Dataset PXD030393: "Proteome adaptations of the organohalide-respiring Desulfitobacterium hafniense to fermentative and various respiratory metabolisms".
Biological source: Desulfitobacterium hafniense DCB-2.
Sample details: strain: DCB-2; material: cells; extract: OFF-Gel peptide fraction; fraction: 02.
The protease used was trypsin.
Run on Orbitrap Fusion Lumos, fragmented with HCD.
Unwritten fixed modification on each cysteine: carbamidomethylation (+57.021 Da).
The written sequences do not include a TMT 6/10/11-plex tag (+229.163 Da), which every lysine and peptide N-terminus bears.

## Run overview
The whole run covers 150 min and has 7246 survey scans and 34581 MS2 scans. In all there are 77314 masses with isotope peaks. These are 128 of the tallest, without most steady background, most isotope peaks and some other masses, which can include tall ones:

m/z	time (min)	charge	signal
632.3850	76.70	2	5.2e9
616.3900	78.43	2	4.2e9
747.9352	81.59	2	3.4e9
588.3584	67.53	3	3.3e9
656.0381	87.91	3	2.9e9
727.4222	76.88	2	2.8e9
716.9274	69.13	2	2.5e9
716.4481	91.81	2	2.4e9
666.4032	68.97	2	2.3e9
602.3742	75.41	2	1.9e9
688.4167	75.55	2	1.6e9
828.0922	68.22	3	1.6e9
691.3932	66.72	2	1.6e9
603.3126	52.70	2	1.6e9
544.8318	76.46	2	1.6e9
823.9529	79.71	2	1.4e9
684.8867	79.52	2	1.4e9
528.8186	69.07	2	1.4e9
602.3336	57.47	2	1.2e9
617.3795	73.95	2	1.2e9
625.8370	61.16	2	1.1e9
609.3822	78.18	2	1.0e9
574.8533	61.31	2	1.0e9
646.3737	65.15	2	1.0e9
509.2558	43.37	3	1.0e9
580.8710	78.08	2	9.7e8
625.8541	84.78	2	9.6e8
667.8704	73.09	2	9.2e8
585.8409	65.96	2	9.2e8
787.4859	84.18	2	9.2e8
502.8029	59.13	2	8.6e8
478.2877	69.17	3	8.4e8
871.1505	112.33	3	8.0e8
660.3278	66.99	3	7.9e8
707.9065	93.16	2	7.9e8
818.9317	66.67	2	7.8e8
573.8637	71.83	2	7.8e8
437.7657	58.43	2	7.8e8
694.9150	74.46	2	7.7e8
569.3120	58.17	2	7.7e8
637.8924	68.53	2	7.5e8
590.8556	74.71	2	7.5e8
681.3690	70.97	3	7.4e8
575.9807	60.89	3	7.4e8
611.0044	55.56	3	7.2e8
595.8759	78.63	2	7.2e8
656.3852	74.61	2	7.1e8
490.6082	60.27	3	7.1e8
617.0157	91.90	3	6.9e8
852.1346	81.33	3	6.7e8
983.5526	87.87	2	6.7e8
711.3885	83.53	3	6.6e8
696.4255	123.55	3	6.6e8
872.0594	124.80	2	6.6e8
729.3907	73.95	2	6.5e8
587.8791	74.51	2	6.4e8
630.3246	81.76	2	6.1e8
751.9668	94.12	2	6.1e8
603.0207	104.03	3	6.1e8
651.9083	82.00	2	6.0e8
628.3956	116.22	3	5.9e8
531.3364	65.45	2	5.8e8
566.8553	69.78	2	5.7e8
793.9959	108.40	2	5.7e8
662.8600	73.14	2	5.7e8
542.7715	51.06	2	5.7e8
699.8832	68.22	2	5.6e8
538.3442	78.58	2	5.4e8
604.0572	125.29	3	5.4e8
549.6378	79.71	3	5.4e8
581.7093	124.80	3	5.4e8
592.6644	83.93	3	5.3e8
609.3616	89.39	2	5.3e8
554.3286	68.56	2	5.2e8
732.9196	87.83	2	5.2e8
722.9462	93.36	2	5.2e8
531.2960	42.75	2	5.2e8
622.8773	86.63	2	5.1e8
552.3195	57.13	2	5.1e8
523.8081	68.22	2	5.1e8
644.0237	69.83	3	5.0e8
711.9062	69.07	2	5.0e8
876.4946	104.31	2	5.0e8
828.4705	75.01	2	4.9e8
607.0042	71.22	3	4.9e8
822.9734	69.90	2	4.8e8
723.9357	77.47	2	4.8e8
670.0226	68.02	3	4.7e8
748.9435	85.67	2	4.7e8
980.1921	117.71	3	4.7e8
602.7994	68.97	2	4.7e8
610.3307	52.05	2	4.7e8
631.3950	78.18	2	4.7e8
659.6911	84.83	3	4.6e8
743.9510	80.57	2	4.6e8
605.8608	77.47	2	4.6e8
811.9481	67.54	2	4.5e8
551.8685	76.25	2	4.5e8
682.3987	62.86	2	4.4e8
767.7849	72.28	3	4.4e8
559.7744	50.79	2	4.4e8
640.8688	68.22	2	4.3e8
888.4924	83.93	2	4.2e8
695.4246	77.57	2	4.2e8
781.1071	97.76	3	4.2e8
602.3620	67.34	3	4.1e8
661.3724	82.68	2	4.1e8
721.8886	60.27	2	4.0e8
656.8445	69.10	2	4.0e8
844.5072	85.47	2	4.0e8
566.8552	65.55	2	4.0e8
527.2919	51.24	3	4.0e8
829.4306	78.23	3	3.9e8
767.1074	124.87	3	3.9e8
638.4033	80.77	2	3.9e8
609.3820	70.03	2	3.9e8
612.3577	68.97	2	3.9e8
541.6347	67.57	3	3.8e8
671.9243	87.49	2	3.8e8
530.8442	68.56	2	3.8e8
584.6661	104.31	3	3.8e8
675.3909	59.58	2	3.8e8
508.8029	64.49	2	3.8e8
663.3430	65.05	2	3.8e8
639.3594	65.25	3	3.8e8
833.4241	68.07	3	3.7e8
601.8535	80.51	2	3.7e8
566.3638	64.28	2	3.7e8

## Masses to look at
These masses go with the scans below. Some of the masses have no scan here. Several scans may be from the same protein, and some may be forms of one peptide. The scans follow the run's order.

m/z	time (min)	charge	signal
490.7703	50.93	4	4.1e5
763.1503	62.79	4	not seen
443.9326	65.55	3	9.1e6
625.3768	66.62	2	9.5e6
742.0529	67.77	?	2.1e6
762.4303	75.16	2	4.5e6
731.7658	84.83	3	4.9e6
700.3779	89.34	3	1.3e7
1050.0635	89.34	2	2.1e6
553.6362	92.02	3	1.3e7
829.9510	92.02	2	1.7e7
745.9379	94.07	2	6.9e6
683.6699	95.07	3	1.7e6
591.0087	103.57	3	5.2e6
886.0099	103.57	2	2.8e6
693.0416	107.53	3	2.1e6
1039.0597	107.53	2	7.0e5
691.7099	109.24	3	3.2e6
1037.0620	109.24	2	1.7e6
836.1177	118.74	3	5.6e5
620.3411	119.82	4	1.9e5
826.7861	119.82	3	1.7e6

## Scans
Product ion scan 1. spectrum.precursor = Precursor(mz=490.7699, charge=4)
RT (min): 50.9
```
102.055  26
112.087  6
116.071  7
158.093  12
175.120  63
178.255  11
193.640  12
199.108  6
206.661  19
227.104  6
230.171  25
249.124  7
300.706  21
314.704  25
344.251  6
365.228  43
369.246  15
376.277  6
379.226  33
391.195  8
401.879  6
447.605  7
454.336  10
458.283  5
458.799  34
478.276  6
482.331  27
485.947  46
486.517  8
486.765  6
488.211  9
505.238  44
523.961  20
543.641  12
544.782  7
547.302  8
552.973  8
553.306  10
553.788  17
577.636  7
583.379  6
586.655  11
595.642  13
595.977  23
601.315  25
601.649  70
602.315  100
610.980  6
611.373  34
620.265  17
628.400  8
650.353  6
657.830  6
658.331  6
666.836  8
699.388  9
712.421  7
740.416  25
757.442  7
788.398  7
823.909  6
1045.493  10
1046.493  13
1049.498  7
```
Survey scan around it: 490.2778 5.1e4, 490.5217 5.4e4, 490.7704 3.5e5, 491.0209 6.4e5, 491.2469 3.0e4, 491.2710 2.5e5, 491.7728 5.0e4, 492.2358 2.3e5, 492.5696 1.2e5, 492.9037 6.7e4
Ion assignments: 175.120 (y1) | 391.195 (y3) | 505.238 (y4) | 620.265 (y5) | 553.788 (y7(2+)) | 602.315 (y8(2+)) | 401.879 (y8(3+)) | 666.836 (y9(2+)) | 193.640 (b1(2+)) | 628.400 (b3) | 314.704 (b3(2+)) | 757.442 (b4) | 379.226 (b4(2+)) | 447.605 (b7(3+)) | 485.947 (b8(3+)) | 523.961 (b9(3+)) | 552.973 (b10(3+)) | 158.093 (y1-NH3) | 488.211 (y4-NH3) | 544.782 (y7-H2O(2+)) | 657.830 (y9-H2O(2+)) | 482.331 (b2-NH3) | 611.373 (b3-NH3) | 740.416 (b4-NH3) | 486.517 (p-NH3(4+)) | 199.108 (int(EP-CO)) | 227.104 (int(EP)) | 699.388 (int(PEKD)) | 102.055 (imm. E) | 112.087 (imm. R-NH3) | 230.171 (whole tag) | 486.765 (p-NH3(4+) isotope) | 553.306 (b10(3+) isotope) | 658.331 (y9-H2O(2+) isotope)
Leading candidate: RIEEPEKDNSER (very strong, 99%)
Source protein: OmpA/MotB domain protein (Dhaf_4200, B8FTW5)

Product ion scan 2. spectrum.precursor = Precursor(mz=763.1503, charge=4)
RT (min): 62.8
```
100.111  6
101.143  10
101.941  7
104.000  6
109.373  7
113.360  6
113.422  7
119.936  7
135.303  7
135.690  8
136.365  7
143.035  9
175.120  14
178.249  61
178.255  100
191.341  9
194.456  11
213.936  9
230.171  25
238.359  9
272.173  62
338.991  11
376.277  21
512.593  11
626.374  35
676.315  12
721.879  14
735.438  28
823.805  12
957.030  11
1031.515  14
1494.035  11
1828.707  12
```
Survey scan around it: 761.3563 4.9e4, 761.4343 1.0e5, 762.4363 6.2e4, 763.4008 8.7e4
Ion assignments: no ion series assigned
Leading candidate: no reliable match

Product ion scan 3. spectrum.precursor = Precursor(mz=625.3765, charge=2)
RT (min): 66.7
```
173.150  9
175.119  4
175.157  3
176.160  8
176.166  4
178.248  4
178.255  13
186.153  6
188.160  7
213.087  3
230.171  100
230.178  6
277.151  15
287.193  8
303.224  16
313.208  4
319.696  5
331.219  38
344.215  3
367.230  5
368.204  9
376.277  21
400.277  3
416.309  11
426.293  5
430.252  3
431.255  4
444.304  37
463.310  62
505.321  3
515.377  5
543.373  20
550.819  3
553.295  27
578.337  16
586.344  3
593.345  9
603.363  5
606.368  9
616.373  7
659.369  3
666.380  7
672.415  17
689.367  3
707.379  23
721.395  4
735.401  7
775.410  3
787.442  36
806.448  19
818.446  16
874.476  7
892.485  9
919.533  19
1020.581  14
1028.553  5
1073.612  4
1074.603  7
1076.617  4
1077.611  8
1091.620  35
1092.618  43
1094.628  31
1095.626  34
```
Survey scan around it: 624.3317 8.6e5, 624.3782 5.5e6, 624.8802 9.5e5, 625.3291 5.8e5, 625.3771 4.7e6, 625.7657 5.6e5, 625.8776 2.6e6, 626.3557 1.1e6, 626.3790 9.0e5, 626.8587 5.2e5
Ion assignments: 376.277 (y1) | 463.310 (y2) | 578.337 (y3) | 707.379 (y4) | 806.448 (y5) | 919.533 (y6) | 331.219 (b1) | 444.304 (b2) | 543.373 (b3) | 672.415 (b4) | 787.442 (b5) | 874.476 (b6) | 689.367 (y4-H2O) | 426.293 (b2-H2O) | 303.224 (a1) | 416.309 (a2) | 515.377 (a3) | 616.373 (p-H2O(2+)) | 230.171 (whole tag)
Leading candidate: TLVEDSK (very strong, 99%)
Source protein: Flavodoxin-like fold domain-containing protein (Dhaf_2133, B8FS31)

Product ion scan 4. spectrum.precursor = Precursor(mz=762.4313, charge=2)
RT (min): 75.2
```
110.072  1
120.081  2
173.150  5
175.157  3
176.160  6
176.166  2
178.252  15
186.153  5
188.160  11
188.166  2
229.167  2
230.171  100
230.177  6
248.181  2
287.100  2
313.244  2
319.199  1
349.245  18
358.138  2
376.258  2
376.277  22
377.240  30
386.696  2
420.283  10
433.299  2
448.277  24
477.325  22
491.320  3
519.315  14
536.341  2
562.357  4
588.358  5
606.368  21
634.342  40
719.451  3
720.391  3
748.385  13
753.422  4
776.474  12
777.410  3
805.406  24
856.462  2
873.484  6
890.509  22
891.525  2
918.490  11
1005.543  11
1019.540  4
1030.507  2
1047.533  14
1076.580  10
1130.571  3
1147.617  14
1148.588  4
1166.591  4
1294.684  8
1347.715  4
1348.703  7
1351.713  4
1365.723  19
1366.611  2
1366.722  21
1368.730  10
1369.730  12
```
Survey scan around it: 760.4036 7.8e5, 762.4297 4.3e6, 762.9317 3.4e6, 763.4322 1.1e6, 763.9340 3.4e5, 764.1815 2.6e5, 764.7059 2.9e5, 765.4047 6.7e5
Ion assignments: 376.277 (y1) | 477.325 (y2) | 606.368 (y3) | 719.451 (y4) | 776.474 (y5) | 890.509 (y6) | 1005.543 (y7) | 1076.580 (y8) | 1147.617 (y9) | 377.240 (b1) | 448.277 (b2) | 519.315 (b3) | 634.342 (b4) | 748.385 (b5) | 805.406 (b6) | 918.490 (b7) | 1047.533 (b8) | 1148.588 (b9) | 588.358 (y3-H2O) | 873.484 (y6-NH3) | 1030.507 (b8-NH3) | 1130.571 (b9-H2O) | 349.245 (a1) | 420.283 (a2) | 491.320 (a3) | 720.391 (a5) | 777.410 (a6) | 1019.540 (a8) | 753.422 (p-H2O(2+)) | 287.100 (int(DNG)) | 358.138 (int(ADNG)) | 120.081 (imm. F) | 230.171 (whole tag)
Leading candidate: FAADNGIETK (very strong, 99%)
Source protein: OmpA/MotB domain protein (Dhaf_4200, B8FTW5)

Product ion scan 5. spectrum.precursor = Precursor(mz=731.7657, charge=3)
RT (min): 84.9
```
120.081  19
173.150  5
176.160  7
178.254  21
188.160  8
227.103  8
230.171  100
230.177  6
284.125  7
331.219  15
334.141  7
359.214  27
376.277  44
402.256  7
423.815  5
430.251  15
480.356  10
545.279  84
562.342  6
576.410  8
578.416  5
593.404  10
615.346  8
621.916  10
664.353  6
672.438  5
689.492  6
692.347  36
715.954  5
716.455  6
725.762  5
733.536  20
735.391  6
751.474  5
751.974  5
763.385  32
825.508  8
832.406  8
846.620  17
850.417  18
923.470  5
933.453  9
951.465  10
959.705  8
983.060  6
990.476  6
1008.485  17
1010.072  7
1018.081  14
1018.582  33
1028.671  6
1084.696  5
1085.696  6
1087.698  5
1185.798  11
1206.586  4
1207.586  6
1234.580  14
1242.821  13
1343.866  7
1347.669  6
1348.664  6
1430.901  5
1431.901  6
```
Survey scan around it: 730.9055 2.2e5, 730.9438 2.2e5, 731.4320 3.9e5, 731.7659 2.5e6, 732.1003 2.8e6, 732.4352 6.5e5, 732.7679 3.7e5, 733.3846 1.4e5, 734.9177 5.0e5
Ion assignments: 376.277 (y1) | 733.536 (y2) | 846.620 (y3) | 423.815 (y3(2+)) | 959.705 (y4) | 480.356 (y4(2+)) | 1185.798 (y6) | 593.404 (y6(2+)) | 1242.821 (y7) | 621.916 (y7(2+)) | 1343.866 (y8) | 672.438 (y8(2+)) | 1430.901 (y9) | 715.954 (y9(2+)) | 751.474 (y10(2+)) | 359.214 (b1) | 430.251 (b2) | 545.279 (b3) | 692.347 (b4) | 763.385 (b5) | 850.417 (b6) | 951.465 (b7) | 1008.485 (b8) | 1234.580 (b10) | 1347.669 (b11) | 832.406 (b6-H2O) | 933.453 (b7-H2O) | 990.476 (b8-H2O) | 331.219 (a1) | 402.256 (a2) | 664.353 (a4) | 735.391 (a5) | 923.470 (a7) | 1206.586 (a10) | 725.762 (p-H2O(3+)) | 227.103 (int(PE)) | 284.125 (int(GPE)) | 334.141 (int(ADF)) | 120.081 (imm. F) | 230.171 (whole tag) | 716.455 (y9(2+) isotope) | 751.974 (y10(2+) isotope) | 1207.586 (a10 isotope) | 1348.664 (b11 isotope) | 1431.901 (y9 isotope)
Leading candidate: EADFASTGPEIIKK (very strong, 99%)
Source protein: protein-glutamate O-methyltransferase (Dhaf_4203, B8FTW8)

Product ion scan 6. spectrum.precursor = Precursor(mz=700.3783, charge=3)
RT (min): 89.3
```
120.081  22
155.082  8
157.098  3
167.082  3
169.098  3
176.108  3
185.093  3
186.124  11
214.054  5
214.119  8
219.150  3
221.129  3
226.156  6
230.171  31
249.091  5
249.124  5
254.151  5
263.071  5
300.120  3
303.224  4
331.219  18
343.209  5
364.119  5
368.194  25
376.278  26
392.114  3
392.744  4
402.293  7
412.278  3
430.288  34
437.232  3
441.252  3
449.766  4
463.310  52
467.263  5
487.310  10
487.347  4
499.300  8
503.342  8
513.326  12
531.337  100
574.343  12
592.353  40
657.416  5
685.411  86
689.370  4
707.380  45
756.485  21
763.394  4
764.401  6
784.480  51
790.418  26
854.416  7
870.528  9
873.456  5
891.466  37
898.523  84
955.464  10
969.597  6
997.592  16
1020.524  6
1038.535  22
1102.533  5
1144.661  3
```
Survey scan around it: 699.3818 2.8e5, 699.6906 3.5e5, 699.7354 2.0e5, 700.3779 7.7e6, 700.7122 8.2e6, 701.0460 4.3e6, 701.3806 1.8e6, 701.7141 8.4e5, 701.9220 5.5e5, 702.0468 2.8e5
Ion assignments: 376.278 (y1) | 463.310 (y2) | 592.353 (y3) | 707.380 (y4) | 854.416 (y5) | 955.464 (y6) | 1102.533 (y7) | 331.219 (b1) | 430.288 (b2) | 531.337 (b3) | 685.411 (b5) | 784.480 (b6) | 898.523 (b7) | 997.592 (b8) | 1144.661 (b9) | 574.343 (y3-H2O) | 689.370 (y4-H2O) | 790.418 (y5-CH4SO) | 891.466 (y6-CH4SO) | 1038.535 (y7-CH4SO) | 412.278 (b2-H2O) | 513.326 (b3-H2O) | 303.224 (a1) | 402.293 (a2) | 503.342 (a3) | 657.416 (a5) | 756.485 (a6) | 870.528 (a7) | 969.597 (a8) | 155.082 (int(PG)) | 157.098 (int(GV)) | 186.124 (int(VN-CO)) | 214.119 (int(VN)) | 221.129 (int(FT-CO)) | 249.091 (int(TM(+15.99))) | 249.124 (int(FT)) | 254.151 (int(PGV)) | 263.071 (int(M(+15.99)D)) | 364.119 (int(TM(+15.99)D)) | 368.194 (int(PGVN)) | 392.114 (int(M(+15.99)DE)) | 467.263 (int(PGVNV)) | 120.081 (imm. F) | 230.171 (whole tag)
Leading candidate: TVTPGVNVFTM(+15.99)DESK (very strong, 99%)
Source protein: Meso-diaminopimelate D-dehydrogenase (Dhaf_0187, B8FZH2)

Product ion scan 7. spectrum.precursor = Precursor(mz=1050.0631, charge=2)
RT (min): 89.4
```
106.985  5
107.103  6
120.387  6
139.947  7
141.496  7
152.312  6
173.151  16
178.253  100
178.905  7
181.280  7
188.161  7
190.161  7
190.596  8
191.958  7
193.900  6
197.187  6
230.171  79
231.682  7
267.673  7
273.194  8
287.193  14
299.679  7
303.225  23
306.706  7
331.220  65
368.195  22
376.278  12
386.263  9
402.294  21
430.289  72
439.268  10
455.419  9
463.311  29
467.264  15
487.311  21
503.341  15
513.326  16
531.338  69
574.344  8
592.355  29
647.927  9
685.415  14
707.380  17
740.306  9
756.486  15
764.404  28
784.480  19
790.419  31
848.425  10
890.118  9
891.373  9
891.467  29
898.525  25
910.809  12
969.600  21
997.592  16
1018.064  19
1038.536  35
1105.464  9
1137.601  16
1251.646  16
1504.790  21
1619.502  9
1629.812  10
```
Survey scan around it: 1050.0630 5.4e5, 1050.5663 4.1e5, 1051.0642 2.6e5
The same neutral mass as scan 6, at another charge and at about the same time. Recurring here: scan 6's b5, b6, b7, b8, y1, y2, y3 and y4.
Ion assignments: 376.278 (y1) | 463.311 (y2) | 592.355 (y3) | 707.380 (y4) | 331.220 (b1) | 430.289 (b2) | 531.338 (b3) | 685.415 (b5) | 784.480 (b6) | 898.525 (b7) | 997.592 (b8) | 574.344 (y3-H2O) | 790.419 (y5-CH4SO) | 891.467 (y6-CH4SO) | 1038.536 (y7-CH4SO) | 1137.601 (y8-CH4SO) | 1251.646 (y9-CH4SO) | 1504.790 (y12-CH4SO) | 513.326 (b3-H2O) | 303.225 (a1) | 402.294 (a2) | 503.341 (a3) | 756.486 (a6) | 969.600 (a8) | 1018.064 (p-CH4SO(2+)) | 368.195 (int(PGVN)) | 467.264 (int(PGVNV)) | 230.171 (whole tag)
Leading candidate: TVTPGVNVFTM(+15.99)DESK (very strong, 99%)
Source protein: Meso-diaminopimelate D-dehydrogenase (Dhaf_0187, B8FZH2)

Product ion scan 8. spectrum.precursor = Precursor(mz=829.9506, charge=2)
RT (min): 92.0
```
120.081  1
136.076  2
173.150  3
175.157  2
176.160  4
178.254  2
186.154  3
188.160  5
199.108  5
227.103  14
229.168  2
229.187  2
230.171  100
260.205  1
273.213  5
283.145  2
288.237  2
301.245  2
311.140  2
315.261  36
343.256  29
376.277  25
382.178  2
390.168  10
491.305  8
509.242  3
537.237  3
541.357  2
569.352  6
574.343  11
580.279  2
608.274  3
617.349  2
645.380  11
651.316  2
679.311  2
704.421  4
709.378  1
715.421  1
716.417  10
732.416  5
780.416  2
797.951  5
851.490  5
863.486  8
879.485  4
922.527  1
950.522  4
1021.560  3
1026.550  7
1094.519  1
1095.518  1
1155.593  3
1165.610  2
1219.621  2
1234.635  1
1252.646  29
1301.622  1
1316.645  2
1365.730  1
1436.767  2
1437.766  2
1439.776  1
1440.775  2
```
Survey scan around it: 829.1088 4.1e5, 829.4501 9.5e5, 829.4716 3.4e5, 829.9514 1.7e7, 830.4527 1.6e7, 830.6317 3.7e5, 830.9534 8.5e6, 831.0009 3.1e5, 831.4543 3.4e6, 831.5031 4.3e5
Ion assignments: 376.277 (y1) | 491.305 (y2) | 709.378 (y4) | 780.416 (y5) | 1316.645 (y9) | 343.256 (b1) | 569.352 (b3) | 732.416 (b4) | 879.485 (b5) | 950.522 (b6) | 1021.560 (b7) | 574.343 (y3-CH4SO) | 645.380 (y4-CH4SO) | 716.417 (y5-CH4SO) | 863.486 (y6-CH4SO) | 1026.550 (y7-CH4SO) | 1155.593 (y8-CH4SO) | 1252.646 (y9-CH4SO) | 1219.621 (b9-CH4SO) | 315.261 (a1) | 541.357 (a3) | 704.421 (a4) | 851.490 (a5) | 922.527 (a6) | 797.951 (p-CH4SO(2+)) | 382.178 (int(YFA)) | 390.168 (int(PEY)) | 537.237 (int(PEYF)) | 608.274 (int(PEYFA)) | 679.311 (int(PEYFAA)) | 120.081 (imm. F) | 136.076 (imm. Y) | 230.171 (whole tag)
Leading candidate: IPEYFAAM(+15.99)DK (very strong, 99%)
Source protein: Meso-diaminopimelate D-dehydrogenase (Dhaf_0187, B8FZH2)

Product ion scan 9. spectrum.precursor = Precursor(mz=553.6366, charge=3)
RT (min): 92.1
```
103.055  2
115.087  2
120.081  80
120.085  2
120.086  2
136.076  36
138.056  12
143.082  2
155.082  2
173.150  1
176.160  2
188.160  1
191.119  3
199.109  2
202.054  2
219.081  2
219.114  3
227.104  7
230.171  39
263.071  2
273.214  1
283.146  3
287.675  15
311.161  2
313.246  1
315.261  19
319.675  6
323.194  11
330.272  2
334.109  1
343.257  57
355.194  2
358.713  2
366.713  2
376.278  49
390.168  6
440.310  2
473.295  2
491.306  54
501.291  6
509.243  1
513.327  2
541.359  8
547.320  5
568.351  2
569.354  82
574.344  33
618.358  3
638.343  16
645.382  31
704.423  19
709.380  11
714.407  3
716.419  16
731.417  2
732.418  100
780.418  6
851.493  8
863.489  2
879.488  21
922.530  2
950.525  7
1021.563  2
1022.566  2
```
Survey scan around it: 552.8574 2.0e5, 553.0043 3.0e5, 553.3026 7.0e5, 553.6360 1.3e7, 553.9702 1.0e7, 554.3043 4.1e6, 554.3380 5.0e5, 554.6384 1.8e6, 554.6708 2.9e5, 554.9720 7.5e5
The same neutral mass as scan 8, in a different charge state and at about the same time. Shared peaks include scan 8's b4, b5, b6, b7, y1, y2, y4 and y5.
Ion assignments: 376.278 (y1) | 491.306 (y2) | 638.343 (y3) | 319.675 (y3(2+)) | 709.380 (y4) | 355.194 (y4(2+)) | 780.418 (y5) | 343.257 (b1) | 440.310 (b2) | 569.354 (b3) | 732.418 (b4) | 879.488 (b5) | 950.525 (b6) | 1021.563 (b7) | 473.295 (y2-H2O) | 574.344 (y3-CH4SO) | 287.675 (y3-CH4SO(2+)) | 311.161 (y3-NH3(2+)) | 645.382 (y4-CH4SO) | 323.194 (y4-CH4SO(2+)) | 716.419 (y5-CH4SO) | 863.489 (y6-CH4SO) | 714.407 (b4-H2O) | 315.261 (a1) | 541.359 (a3) | 704.423 (a4) | 851.493 (a5) | 922.530 (a6) | 115.087 (int(AA-CO)) | 143.082 (int(AA)) | 191.119 (int(FA-CO)) | 199.109 (int(PE-CO)) | 219.081 (int(AM(+15.99))) | 219.114 (int(FA)) | 227.104 (int(PE)) | 263.071 (int(M(+15.99)D)) | 334.109 (int(AM(+15.99)D)) | 390.168 (int(PEY)) | 120.081 (imm. F) | 136.076 (imm. Y) | 230.171 (whole tag) | 1022.566 (b7 isotope)
Leading candidate: IPEYFAAM(+15.99)DK (very strong, 99%)
Source protein: Meso-diaminopimelate D-dehydrogenase (Dhaf_0187, B8FZH2)

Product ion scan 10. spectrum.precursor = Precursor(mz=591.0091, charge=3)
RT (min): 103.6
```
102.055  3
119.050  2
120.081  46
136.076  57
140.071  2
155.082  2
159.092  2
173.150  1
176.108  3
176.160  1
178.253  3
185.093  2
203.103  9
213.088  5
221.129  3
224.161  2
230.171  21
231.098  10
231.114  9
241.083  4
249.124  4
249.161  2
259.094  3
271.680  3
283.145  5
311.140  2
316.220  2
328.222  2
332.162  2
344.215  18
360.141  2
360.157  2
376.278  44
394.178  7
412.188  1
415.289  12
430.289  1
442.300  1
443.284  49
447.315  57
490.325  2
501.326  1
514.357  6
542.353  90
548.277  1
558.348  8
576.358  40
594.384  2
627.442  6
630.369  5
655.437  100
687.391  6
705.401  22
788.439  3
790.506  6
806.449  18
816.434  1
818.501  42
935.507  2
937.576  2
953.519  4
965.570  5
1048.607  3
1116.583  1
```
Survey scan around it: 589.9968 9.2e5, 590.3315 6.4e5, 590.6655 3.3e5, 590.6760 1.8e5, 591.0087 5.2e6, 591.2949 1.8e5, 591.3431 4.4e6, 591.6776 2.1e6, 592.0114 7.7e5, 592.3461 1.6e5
Ion assignments: 376.278 (y1) | 447.315 (y2) | 224.161 (y2(2+)) | 576.358 (y3) | 705.401 (y4) | 806.449 (y5) | 953.519 (y6) | 1116.583 (y7) | 344.215 (b1) | 443.284 (b2) | 542.353 (b3) | 655.437 (b4) | 818.501 (b5) | 965.570 (b6) | 430.289 (y2-NH3) | 558.348 (y3-H2O) | 687.391 (y4-H2O) | 788.439 (y5-H2O) | 935.507 (y6-H2O) | 1048.607 (b7-H2O) | 316.220 (a1) | 415.289 (a2) | 514.357 (a3) | 627.442 (a4) | 790.506 (a5) | 937.576 (a6) | 203.103 (int(TE-CO)) | 213.088 (int(TE-H2O)) | 221.129 (int(FT-CO)) | 231.098 (int(TE)) | 231.114 (int(FT-H2O)) | 241.083 (int(EE-H2O)) | 249.124 (int(FT)) | 259.094 (int(EE)) | 283.145 (int(YF-CO)) | 311.140 (int(YF)) | 360.141 (int(TEE)) | 394.178 (int(YFT-H2O)) | 412.188 (int(YFT)) | 102.055 (imm. E) | 120.081 (imm. F) | 136.076 (imm. Y) | 230.171 (whole tag)
Leading candidate: NVVIYFTEEAK (very strong, 99%)
Source protein: protein-glutamate O-methyltransferase (Dhaf_4203, B8FTW8)

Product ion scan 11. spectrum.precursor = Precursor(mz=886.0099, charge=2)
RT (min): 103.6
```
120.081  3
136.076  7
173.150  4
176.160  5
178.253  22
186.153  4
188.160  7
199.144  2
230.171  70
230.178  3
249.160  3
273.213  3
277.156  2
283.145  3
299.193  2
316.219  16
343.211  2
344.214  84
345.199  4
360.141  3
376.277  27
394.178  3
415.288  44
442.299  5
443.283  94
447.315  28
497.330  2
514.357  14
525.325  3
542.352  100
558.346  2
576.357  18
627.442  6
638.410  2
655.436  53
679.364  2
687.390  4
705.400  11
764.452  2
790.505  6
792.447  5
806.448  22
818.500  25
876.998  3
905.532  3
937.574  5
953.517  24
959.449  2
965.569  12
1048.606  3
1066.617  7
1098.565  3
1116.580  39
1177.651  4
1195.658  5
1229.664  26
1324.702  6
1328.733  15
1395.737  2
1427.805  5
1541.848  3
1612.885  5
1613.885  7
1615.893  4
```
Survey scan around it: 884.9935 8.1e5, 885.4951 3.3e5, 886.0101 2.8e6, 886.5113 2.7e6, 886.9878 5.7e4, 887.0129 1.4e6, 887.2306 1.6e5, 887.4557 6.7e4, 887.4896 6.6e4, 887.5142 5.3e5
The same neutral mass as scan 10, in a different charge state and at about the same time. The peaks in common include that scan's b6, y1, y2, y3, y4, y5, y6 and y7.
Ion assignments: 376.277 (y1) | 447.315 (y2) | 576.357 (y3) | 705.400 (y4) | 806.448 (y5) | 953.517 (y6) | 1116.580 (y7) | 1229.664 (y8) | 1328.733 (y9) | 1427.805 (y10) | 344.214 (b1) | 443.283 (b2) | 542.352 (b3) | 655.436 (b4) | 818.500 (b5) | 965.569 (b6) | 1066.617 (b7) | 1195.658 (b8) | 1324.702 (b9) | 1395.737 (b10) | 558.346 (y3-H2O) | 687.390 (y4-H2O) | 1098.565 (y7-H2O) | 525.325 (b3-NH3) | 638.410 (b4-NH3) | 1048.606 (b7-H2O) | 1177.651 (b8-H2O) | 316.219 (a1) | 415.288 (a2) | 514.357 (a3) | 627.442 (a4) | 790.505 (a5) | 937.574 (a6) | 876.998 (p-H2O(2+)) | 199.144 (int(VV)) | 249.160 (int(IY-CO)) | 277.156 (int(IY)) | 360.141 (int(TEE)) | 120.081 (imm. F) | 136.076 (imm. Y) | 230.171 (whole tag)
Leading candidate: NVVIYFTEEAK (very strong, 99%)
Source protein: protein-glutamate O-methyltransferase (Dhaf_4203, B8FTW8)

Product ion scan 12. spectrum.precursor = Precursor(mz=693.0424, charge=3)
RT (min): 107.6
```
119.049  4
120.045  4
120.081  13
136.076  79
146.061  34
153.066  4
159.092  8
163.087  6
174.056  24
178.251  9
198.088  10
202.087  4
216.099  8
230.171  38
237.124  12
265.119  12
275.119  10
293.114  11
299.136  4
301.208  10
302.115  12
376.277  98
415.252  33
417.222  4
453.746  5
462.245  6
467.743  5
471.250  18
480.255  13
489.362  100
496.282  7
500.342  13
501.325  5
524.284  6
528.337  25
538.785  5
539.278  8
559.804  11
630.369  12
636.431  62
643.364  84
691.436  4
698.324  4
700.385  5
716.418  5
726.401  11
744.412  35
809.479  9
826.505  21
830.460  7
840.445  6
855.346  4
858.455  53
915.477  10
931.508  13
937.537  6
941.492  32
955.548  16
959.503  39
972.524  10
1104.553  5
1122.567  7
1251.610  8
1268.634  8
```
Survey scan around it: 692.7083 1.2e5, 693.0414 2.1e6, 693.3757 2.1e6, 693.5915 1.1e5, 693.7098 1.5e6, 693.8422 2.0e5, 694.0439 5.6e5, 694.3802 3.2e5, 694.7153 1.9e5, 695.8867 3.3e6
Ion assignments: 376.277 (y1) | 489.362 (y2) | 636.431 (y3) | 826.505 (y4) | 955.548 (y5) | 559.804 (y6(2+)) | 301.208 (b1) | 415.252 (b2) | 528.337 (b3) | 643.364 (b4) | 744.412 (b5) | 858.455 (b6) | 959.503 (b7) | 1122.567 (b8) | 1251.610 (b9) | 809.479 (y4-NH3) | 937.537 (y5-H2O) | 726.401 (b5-H2O) | 840.445 (b6-H2O) | 941.492 (b7-H2O) | 1104.553 (b8-H2O) | 500.342 (a3) | 716.418 (a5) | 830.460 (a6) | 931.508 (a7) | 198.088 (int(TN-H2O)) | 216.099 (int(TN)) | 237.124 (int(TY-CO)) | 265.119 (int(TY)) | 293.114 (int(YE)) | 120.081 (imm. F) | 136.076 (imm. Y) | 159.092 (imm. W) | 230.171 (whole tag)
Leading candidate: ANLDTNTYEW(+3.99)FIK (strong, 90%)
Source protein: protein-glutamate O-methyltransferase (Dhaf_4203, B8FTW8)

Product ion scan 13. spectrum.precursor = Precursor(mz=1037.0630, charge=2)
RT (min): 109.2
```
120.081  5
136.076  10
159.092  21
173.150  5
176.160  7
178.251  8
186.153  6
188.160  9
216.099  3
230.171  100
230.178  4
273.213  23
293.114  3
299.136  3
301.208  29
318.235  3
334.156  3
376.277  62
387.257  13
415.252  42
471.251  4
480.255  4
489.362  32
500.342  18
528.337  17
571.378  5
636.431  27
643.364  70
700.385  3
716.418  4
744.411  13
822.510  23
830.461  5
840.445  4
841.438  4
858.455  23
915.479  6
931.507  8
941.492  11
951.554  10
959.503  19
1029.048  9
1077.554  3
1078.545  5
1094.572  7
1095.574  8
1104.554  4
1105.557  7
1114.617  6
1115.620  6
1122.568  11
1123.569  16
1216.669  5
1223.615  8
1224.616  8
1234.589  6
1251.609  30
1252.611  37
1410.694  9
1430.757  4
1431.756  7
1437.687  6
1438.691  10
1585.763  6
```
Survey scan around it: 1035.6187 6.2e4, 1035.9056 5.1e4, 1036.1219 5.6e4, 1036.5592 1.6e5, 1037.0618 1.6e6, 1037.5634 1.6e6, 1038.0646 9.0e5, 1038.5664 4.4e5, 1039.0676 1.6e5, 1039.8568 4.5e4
Compared with scan 12, this peptide measures about 3.99 Da lighter. Shared peaks include that scan's b5, b6, b7, b8, b9, y1, y2 and y3. Shifted by that mass: that scan's y4 to 822.510, y5 to 951.554.
Ion assignments: 376.277 (y1) | 489.362 (y2) | 636.431 (y3) | 822.510 (y4) | 951.554 (y5) | 1114.617 (y6) | 1430.757 (y9) | 301.208 (b1) | 415.252 (b2) | 528.337 (b3) | 643.364 (b4) | 744.411 (b5) | 858.455 (b6) | 959.503 (b7) | 1122.568 (b8) | 1251.609 (b9) | 1437.687 (b10) | 840.445 (b6-H2O) | 941.492 (b7-H2O) | 1104.554 (b8-H2O) | 1234.589 (b9-NH3) | 273.213 (a1) | 387.257 (a2) | 500.342 (a3) | 716.418 (a5) | 830.461 (a6) | 931.507 (a7) | 1094.572 (a8) | 1223.615 (a9) | 216.099 (int(TN)) | 293.114 (int(YE)) | 334.156 (int(WF)) | 120.081 (imm. F) | 136.076 (imm. Y) | 159.092 (imm. W) | 230.171 (whole tag) | 1095.574 (a8 isotope) | 1115.620 (y6 isotope) | 1224.616 (a9 isotope) | 1252.611 (b9 isotope) | 1438.691 (b10 isotope)
Leading candidate: ANLDTNTYEWFIK (very strong, 99%)
Source protein: protein-glutamate O-methyltransferase (Dhaf_4203, B8FTW8)

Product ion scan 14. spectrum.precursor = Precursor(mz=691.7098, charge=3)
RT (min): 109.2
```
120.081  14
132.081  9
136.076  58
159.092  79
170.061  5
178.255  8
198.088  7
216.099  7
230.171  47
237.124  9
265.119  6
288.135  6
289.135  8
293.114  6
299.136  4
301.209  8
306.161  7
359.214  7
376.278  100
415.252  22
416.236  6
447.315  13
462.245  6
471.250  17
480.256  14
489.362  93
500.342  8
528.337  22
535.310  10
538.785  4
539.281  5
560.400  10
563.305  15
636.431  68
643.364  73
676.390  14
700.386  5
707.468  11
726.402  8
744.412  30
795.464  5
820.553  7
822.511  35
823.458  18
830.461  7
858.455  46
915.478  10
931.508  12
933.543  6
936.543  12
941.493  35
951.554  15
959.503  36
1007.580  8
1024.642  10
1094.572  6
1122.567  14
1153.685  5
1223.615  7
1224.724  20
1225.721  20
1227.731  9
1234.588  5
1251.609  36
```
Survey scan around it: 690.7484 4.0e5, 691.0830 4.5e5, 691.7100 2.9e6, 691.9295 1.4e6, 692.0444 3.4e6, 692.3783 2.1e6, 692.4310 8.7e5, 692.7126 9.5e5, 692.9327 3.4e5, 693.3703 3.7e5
The same neutral mass as scan 13, in a different charge state and at about the same time. The peaks in common include that scan's b7, b8, b9, y1, y2, y3, y4 and y5.
Ion assignments: 376.278 (y1) | 489.362 (y2) | 636.431 (y3) | 822.511 (y4) | 951.554 (y5) | 301.209 (b1) | 415.252 (b2) | 528.337 (b3) | 643.364 (b4) | 744.412 (b5) | 858.455 (b6) | 959.503 (b7) | 1122.567 (b8) | 1251.609 (b9) | 933.543 (y5-H2O) | 726.402 (b5-H2O) | 941.493 (b7-H2O) | 1234.588 (b9-NH3) | 500.342 (a3) | 830.461 (a6) | 931.508 (a7) | 1094.572 (a8) | 1223.615 (a9) | 198.088 (int(TN-H2O)) | 216.099 (int(TN)) | 237.124 (int(TY-CO)) | 265.119 (int(TY)) | 293.114 (int(YE)) | 120.081 (imm. F) | 136.076 (imm. Y) | 159.092 (imm. W) | 230.171 (whole tag)
Leading candidate: ANLDTNTYEWFIK (very strong, 99%)
Source protein: protein-glutamate O-methyltransferase (Dhaf_4203, B8FTW8)

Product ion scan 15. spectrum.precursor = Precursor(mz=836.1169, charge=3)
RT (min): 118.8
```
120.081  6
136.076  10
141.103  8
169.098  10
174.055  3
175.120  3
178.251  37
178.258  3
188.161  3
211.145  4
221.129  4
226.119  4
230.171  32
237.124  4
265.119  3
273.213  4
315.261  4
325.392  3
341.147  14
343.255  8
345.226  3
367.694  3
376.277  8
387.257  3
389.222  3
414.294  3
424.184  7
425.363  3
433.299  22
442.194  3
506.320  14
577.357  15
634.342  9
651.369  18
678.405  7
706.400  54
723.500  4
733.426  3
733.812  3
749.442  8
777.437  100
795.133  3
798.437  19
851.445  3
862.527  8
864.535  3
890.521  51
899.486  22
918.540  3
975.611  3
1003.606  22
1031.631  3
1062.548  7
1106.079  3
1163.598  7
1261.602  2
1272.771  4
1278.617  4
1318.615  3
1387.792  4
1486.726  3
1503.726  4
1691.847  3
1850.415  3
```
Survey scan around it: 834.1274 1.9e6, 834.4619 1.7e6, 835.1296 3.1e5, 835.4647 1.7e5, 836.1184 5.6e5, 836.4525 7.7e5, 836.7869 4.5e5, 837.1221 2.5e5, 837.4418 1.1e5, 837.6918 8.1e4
Ion assignments: 376.277 (y1) | 433.299 (y2) | 651.369 (y3) | 798.437 (y4) | 899.486 (y5) | 1062.548 (y6) | 1163.598 (y7) | 1278.617 (y8) | 1503.726 (y11) | 343.255 (b1) | 506.320 (b2) | 577.357 (b3) | 706.400 (b4) | 777.437 (b5) | 890.521 (b6) | 1003.606 (b7) | 634.342 (y3-NH3) | 1261.602 (y8-NH3) | 1318.615 (y9-NH3) | 315.261 (a1) | 678.405 (a4) | 749.442 (a5) | 862.527 (a6) | 975.611 (a7) | 141.103 (int(PA-CO)) | 169.098 (int(PA)) | 211.145 (int(LP)) | 226.119 (int(PAG)) | 237.124 (int(TY-CO)) | 265.119 (int(TY)) | 341.147 (int(PAGD)) | 442.194 (int(PAGDT)) | 120.081 (imm. F) | 136.076 (imm. Y) | 230.171 (whole tag)
Leading candidate: LYAEAILPAGDTYTFW(+31.99)GK (strong, 90%)
Source protein: Meso-diaminopimelate D-dehydrogenase (Dhaf_0187, B8FZH2)

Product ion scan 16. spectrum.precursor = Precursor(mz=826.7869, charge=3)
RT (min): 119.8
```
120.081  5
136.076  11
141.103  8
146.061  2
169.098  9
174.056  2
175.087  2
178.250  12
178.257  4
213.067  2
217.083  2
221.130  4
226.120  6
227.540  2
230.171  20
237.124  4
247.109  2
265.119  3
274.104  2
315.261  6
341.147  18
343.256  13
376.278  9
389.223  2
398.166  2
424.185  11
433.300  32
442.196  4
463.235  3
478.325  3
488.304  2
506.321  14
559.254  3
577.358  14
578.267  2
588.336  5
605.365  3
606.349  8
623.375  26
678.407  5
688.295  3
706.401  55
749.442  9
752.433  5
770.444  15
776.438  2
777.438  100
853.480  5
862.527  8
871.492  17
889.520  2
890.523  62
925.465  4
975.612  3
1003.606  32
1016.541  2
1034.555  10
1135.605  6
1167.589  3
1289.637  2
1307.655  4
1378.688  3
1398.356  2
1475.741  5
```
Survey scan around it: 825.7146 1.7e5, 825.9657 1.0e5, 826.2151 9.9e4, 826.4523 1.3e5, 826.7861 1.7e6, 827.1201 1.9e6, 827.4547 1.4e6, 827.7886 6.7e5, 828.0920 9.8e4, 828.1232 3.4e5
Compared with scan 15, the neutral mass is about 27.99 Da lighter. Recurring here: scan 15's b2, b3, b4, b5, b6, b7, y1 and y2. Moved by the same mass: scan 15's y3 to 623.375, y4 to 770.444, y5 to 871.492, y6 to 1034.555, y7 to 1135.605.
Ion assignments: 376.278 (y1) | 433.300 (y2) | 623.375 (y3) | 770.444 (y4) | 871.492 (y5) | 1034.555 (y6) | 1135.605 (y7) | 1307.655 (y9) | 1378.688 (y10) | 1475.741 (y11) | 343.256 (b1) | 506.321 (b2) | 577.358 (b3) | 706.401 (b4) | 777.438 (b5) | 890.523 (b6) | 1003.606 (b7) | 605.365 (y3-H2O) | 606.349 (y3-NH3) | 752.433 (y4-H2O) | 853.480 (y5-H2O) | 1016.541 (y6-H2O) | 1289.637 (y9-H2O) | 315.261 (a1) | 478.325 (a2) | 678.407 (a4) | 749.442 (a5) | 862.527 (a6) | 975.612 (a7) | 141.103 (int(PA-CO)) | 169.098 (int(PA)) | 217.083 (int(DT)) | 226.120 (int(PAG)) | 237.124 (int(TY-CO)) | 247.109 (int(TY-H2O)) | 265.119 (int(TY)) | 274.104 (int(GDT)) | 341.147 (int(PAGD)) | 442.196 (int(PAGDT)) | 120.081 (imm. F) | 136.076 (imm. Y) | 230.171 (whole tag)
Leading candidate: LYAEAILPAGDTYTFW(+3.99)GK (strong, 90%)
Source protein: Meso-diaminopimelate D-dehydrogenase (Dhaf_0187, B8FZH2)

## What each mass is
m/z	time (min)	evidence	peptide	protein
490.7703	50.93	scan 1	RIEEPEKDNSER	OmpA/MotB domain protein (B8FTW5)
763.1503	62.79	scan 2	no label	-
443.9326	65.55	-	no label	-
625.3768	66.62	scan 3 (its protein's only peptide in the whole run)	TLVEDSK	Flavodoxin-like fold domain-containing protein (B8FS31) (rests on one peptide)
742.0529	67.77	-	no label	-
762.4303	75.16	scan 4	FAADNGIETK	OmpA/MotB domain protein (B8FTW5)
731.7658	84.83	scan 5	EADFASTGPEIIKK	protein-glutamate O-methyltransferase (B8FTW8)
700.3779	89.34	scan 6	TVTPGVNVFTM(+15.99)DESK	Meso-diaminopimelate D-dehydrogenase (B8FZH2)
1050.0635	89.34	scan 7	TVTPGVNVFTM(+15.99)DESK	Meso-diaminopimelate D-dehydrogenase (B8FZH2)
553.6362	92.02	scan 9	IPEYFAAM(+15.99)DK	Meso-diaminopimelate D-dehydrogenase (B8FZH2)
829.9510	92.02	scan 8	IPEYFAAM(+15.99)DK	Meso-diaminopimelate D-dehydrogenase (B8FZH2)
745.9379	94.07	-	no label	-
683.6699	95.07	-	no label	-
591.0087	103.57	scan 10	NVVIYFTEEAK	protein-glutamate O-methyltransferase (B8FTW8)
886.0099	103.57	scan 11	NVVIYFTEEAK	protein-glutamate O-methyltransferase (B8FTW8)
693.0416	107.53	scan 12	ANLDTNTYEW(+3.99)FIK	protein-glutamate O-methyltransferase (B8FTW8)
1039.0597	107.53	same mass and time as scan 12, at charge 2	ANLDTNTYEW(+3.99)FIK	protein-glutamate O-methyltransferase (B8FTW8)
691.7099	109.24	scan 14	ANLDTNTYEWFIK	protein-glutamate O-methyltransferase (B8FTW8)
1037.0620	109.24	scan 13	ANLDTNTYEWFIK	protein-glutamate O-methyltransferase (B8FTW8)
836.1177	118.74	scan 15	LYAEAILPAGDTYTFW(+31.99)GK	Meso-diaminopimelate D-dehydrogenase (B8FZH2)
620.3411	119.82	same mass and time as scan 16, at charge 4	LYAEAILPAGDTYTFW(+3.99)GK	Meso-diaminopimelate D-dehydrogenase (B8FZH2)
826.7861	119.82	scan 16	LYAEAILPAGDTYTFW(+3.99)GK	Meso-diaminopimelate D-dehydrogenase (B8FZH2)

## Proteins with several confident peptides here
- Scans 1 and 4: 2 peptides of OmpA/MotB domain protein (Dhaf_4200, B8FTW5). These scans cover residues 5-16 and 118-127 of its 275 residues.
- Scans 5, 10, 11, 12, 13 and 14: 3 peptides of protein-glutamate O-methyltransferase (Dhaf_4203, B8FTW8). These scans cover residues 2-14, 152-165 and 207-217 of its 264 residues.
- Scans 6, 7, 8, 9, 15 and 16: 3 peptides of Meso-diaminopimelate D-dehydrogenase (Dhaf_0187, B8FZH2). These scans cover residues 44-58, 100-109 and 134-151 of its 329 residues.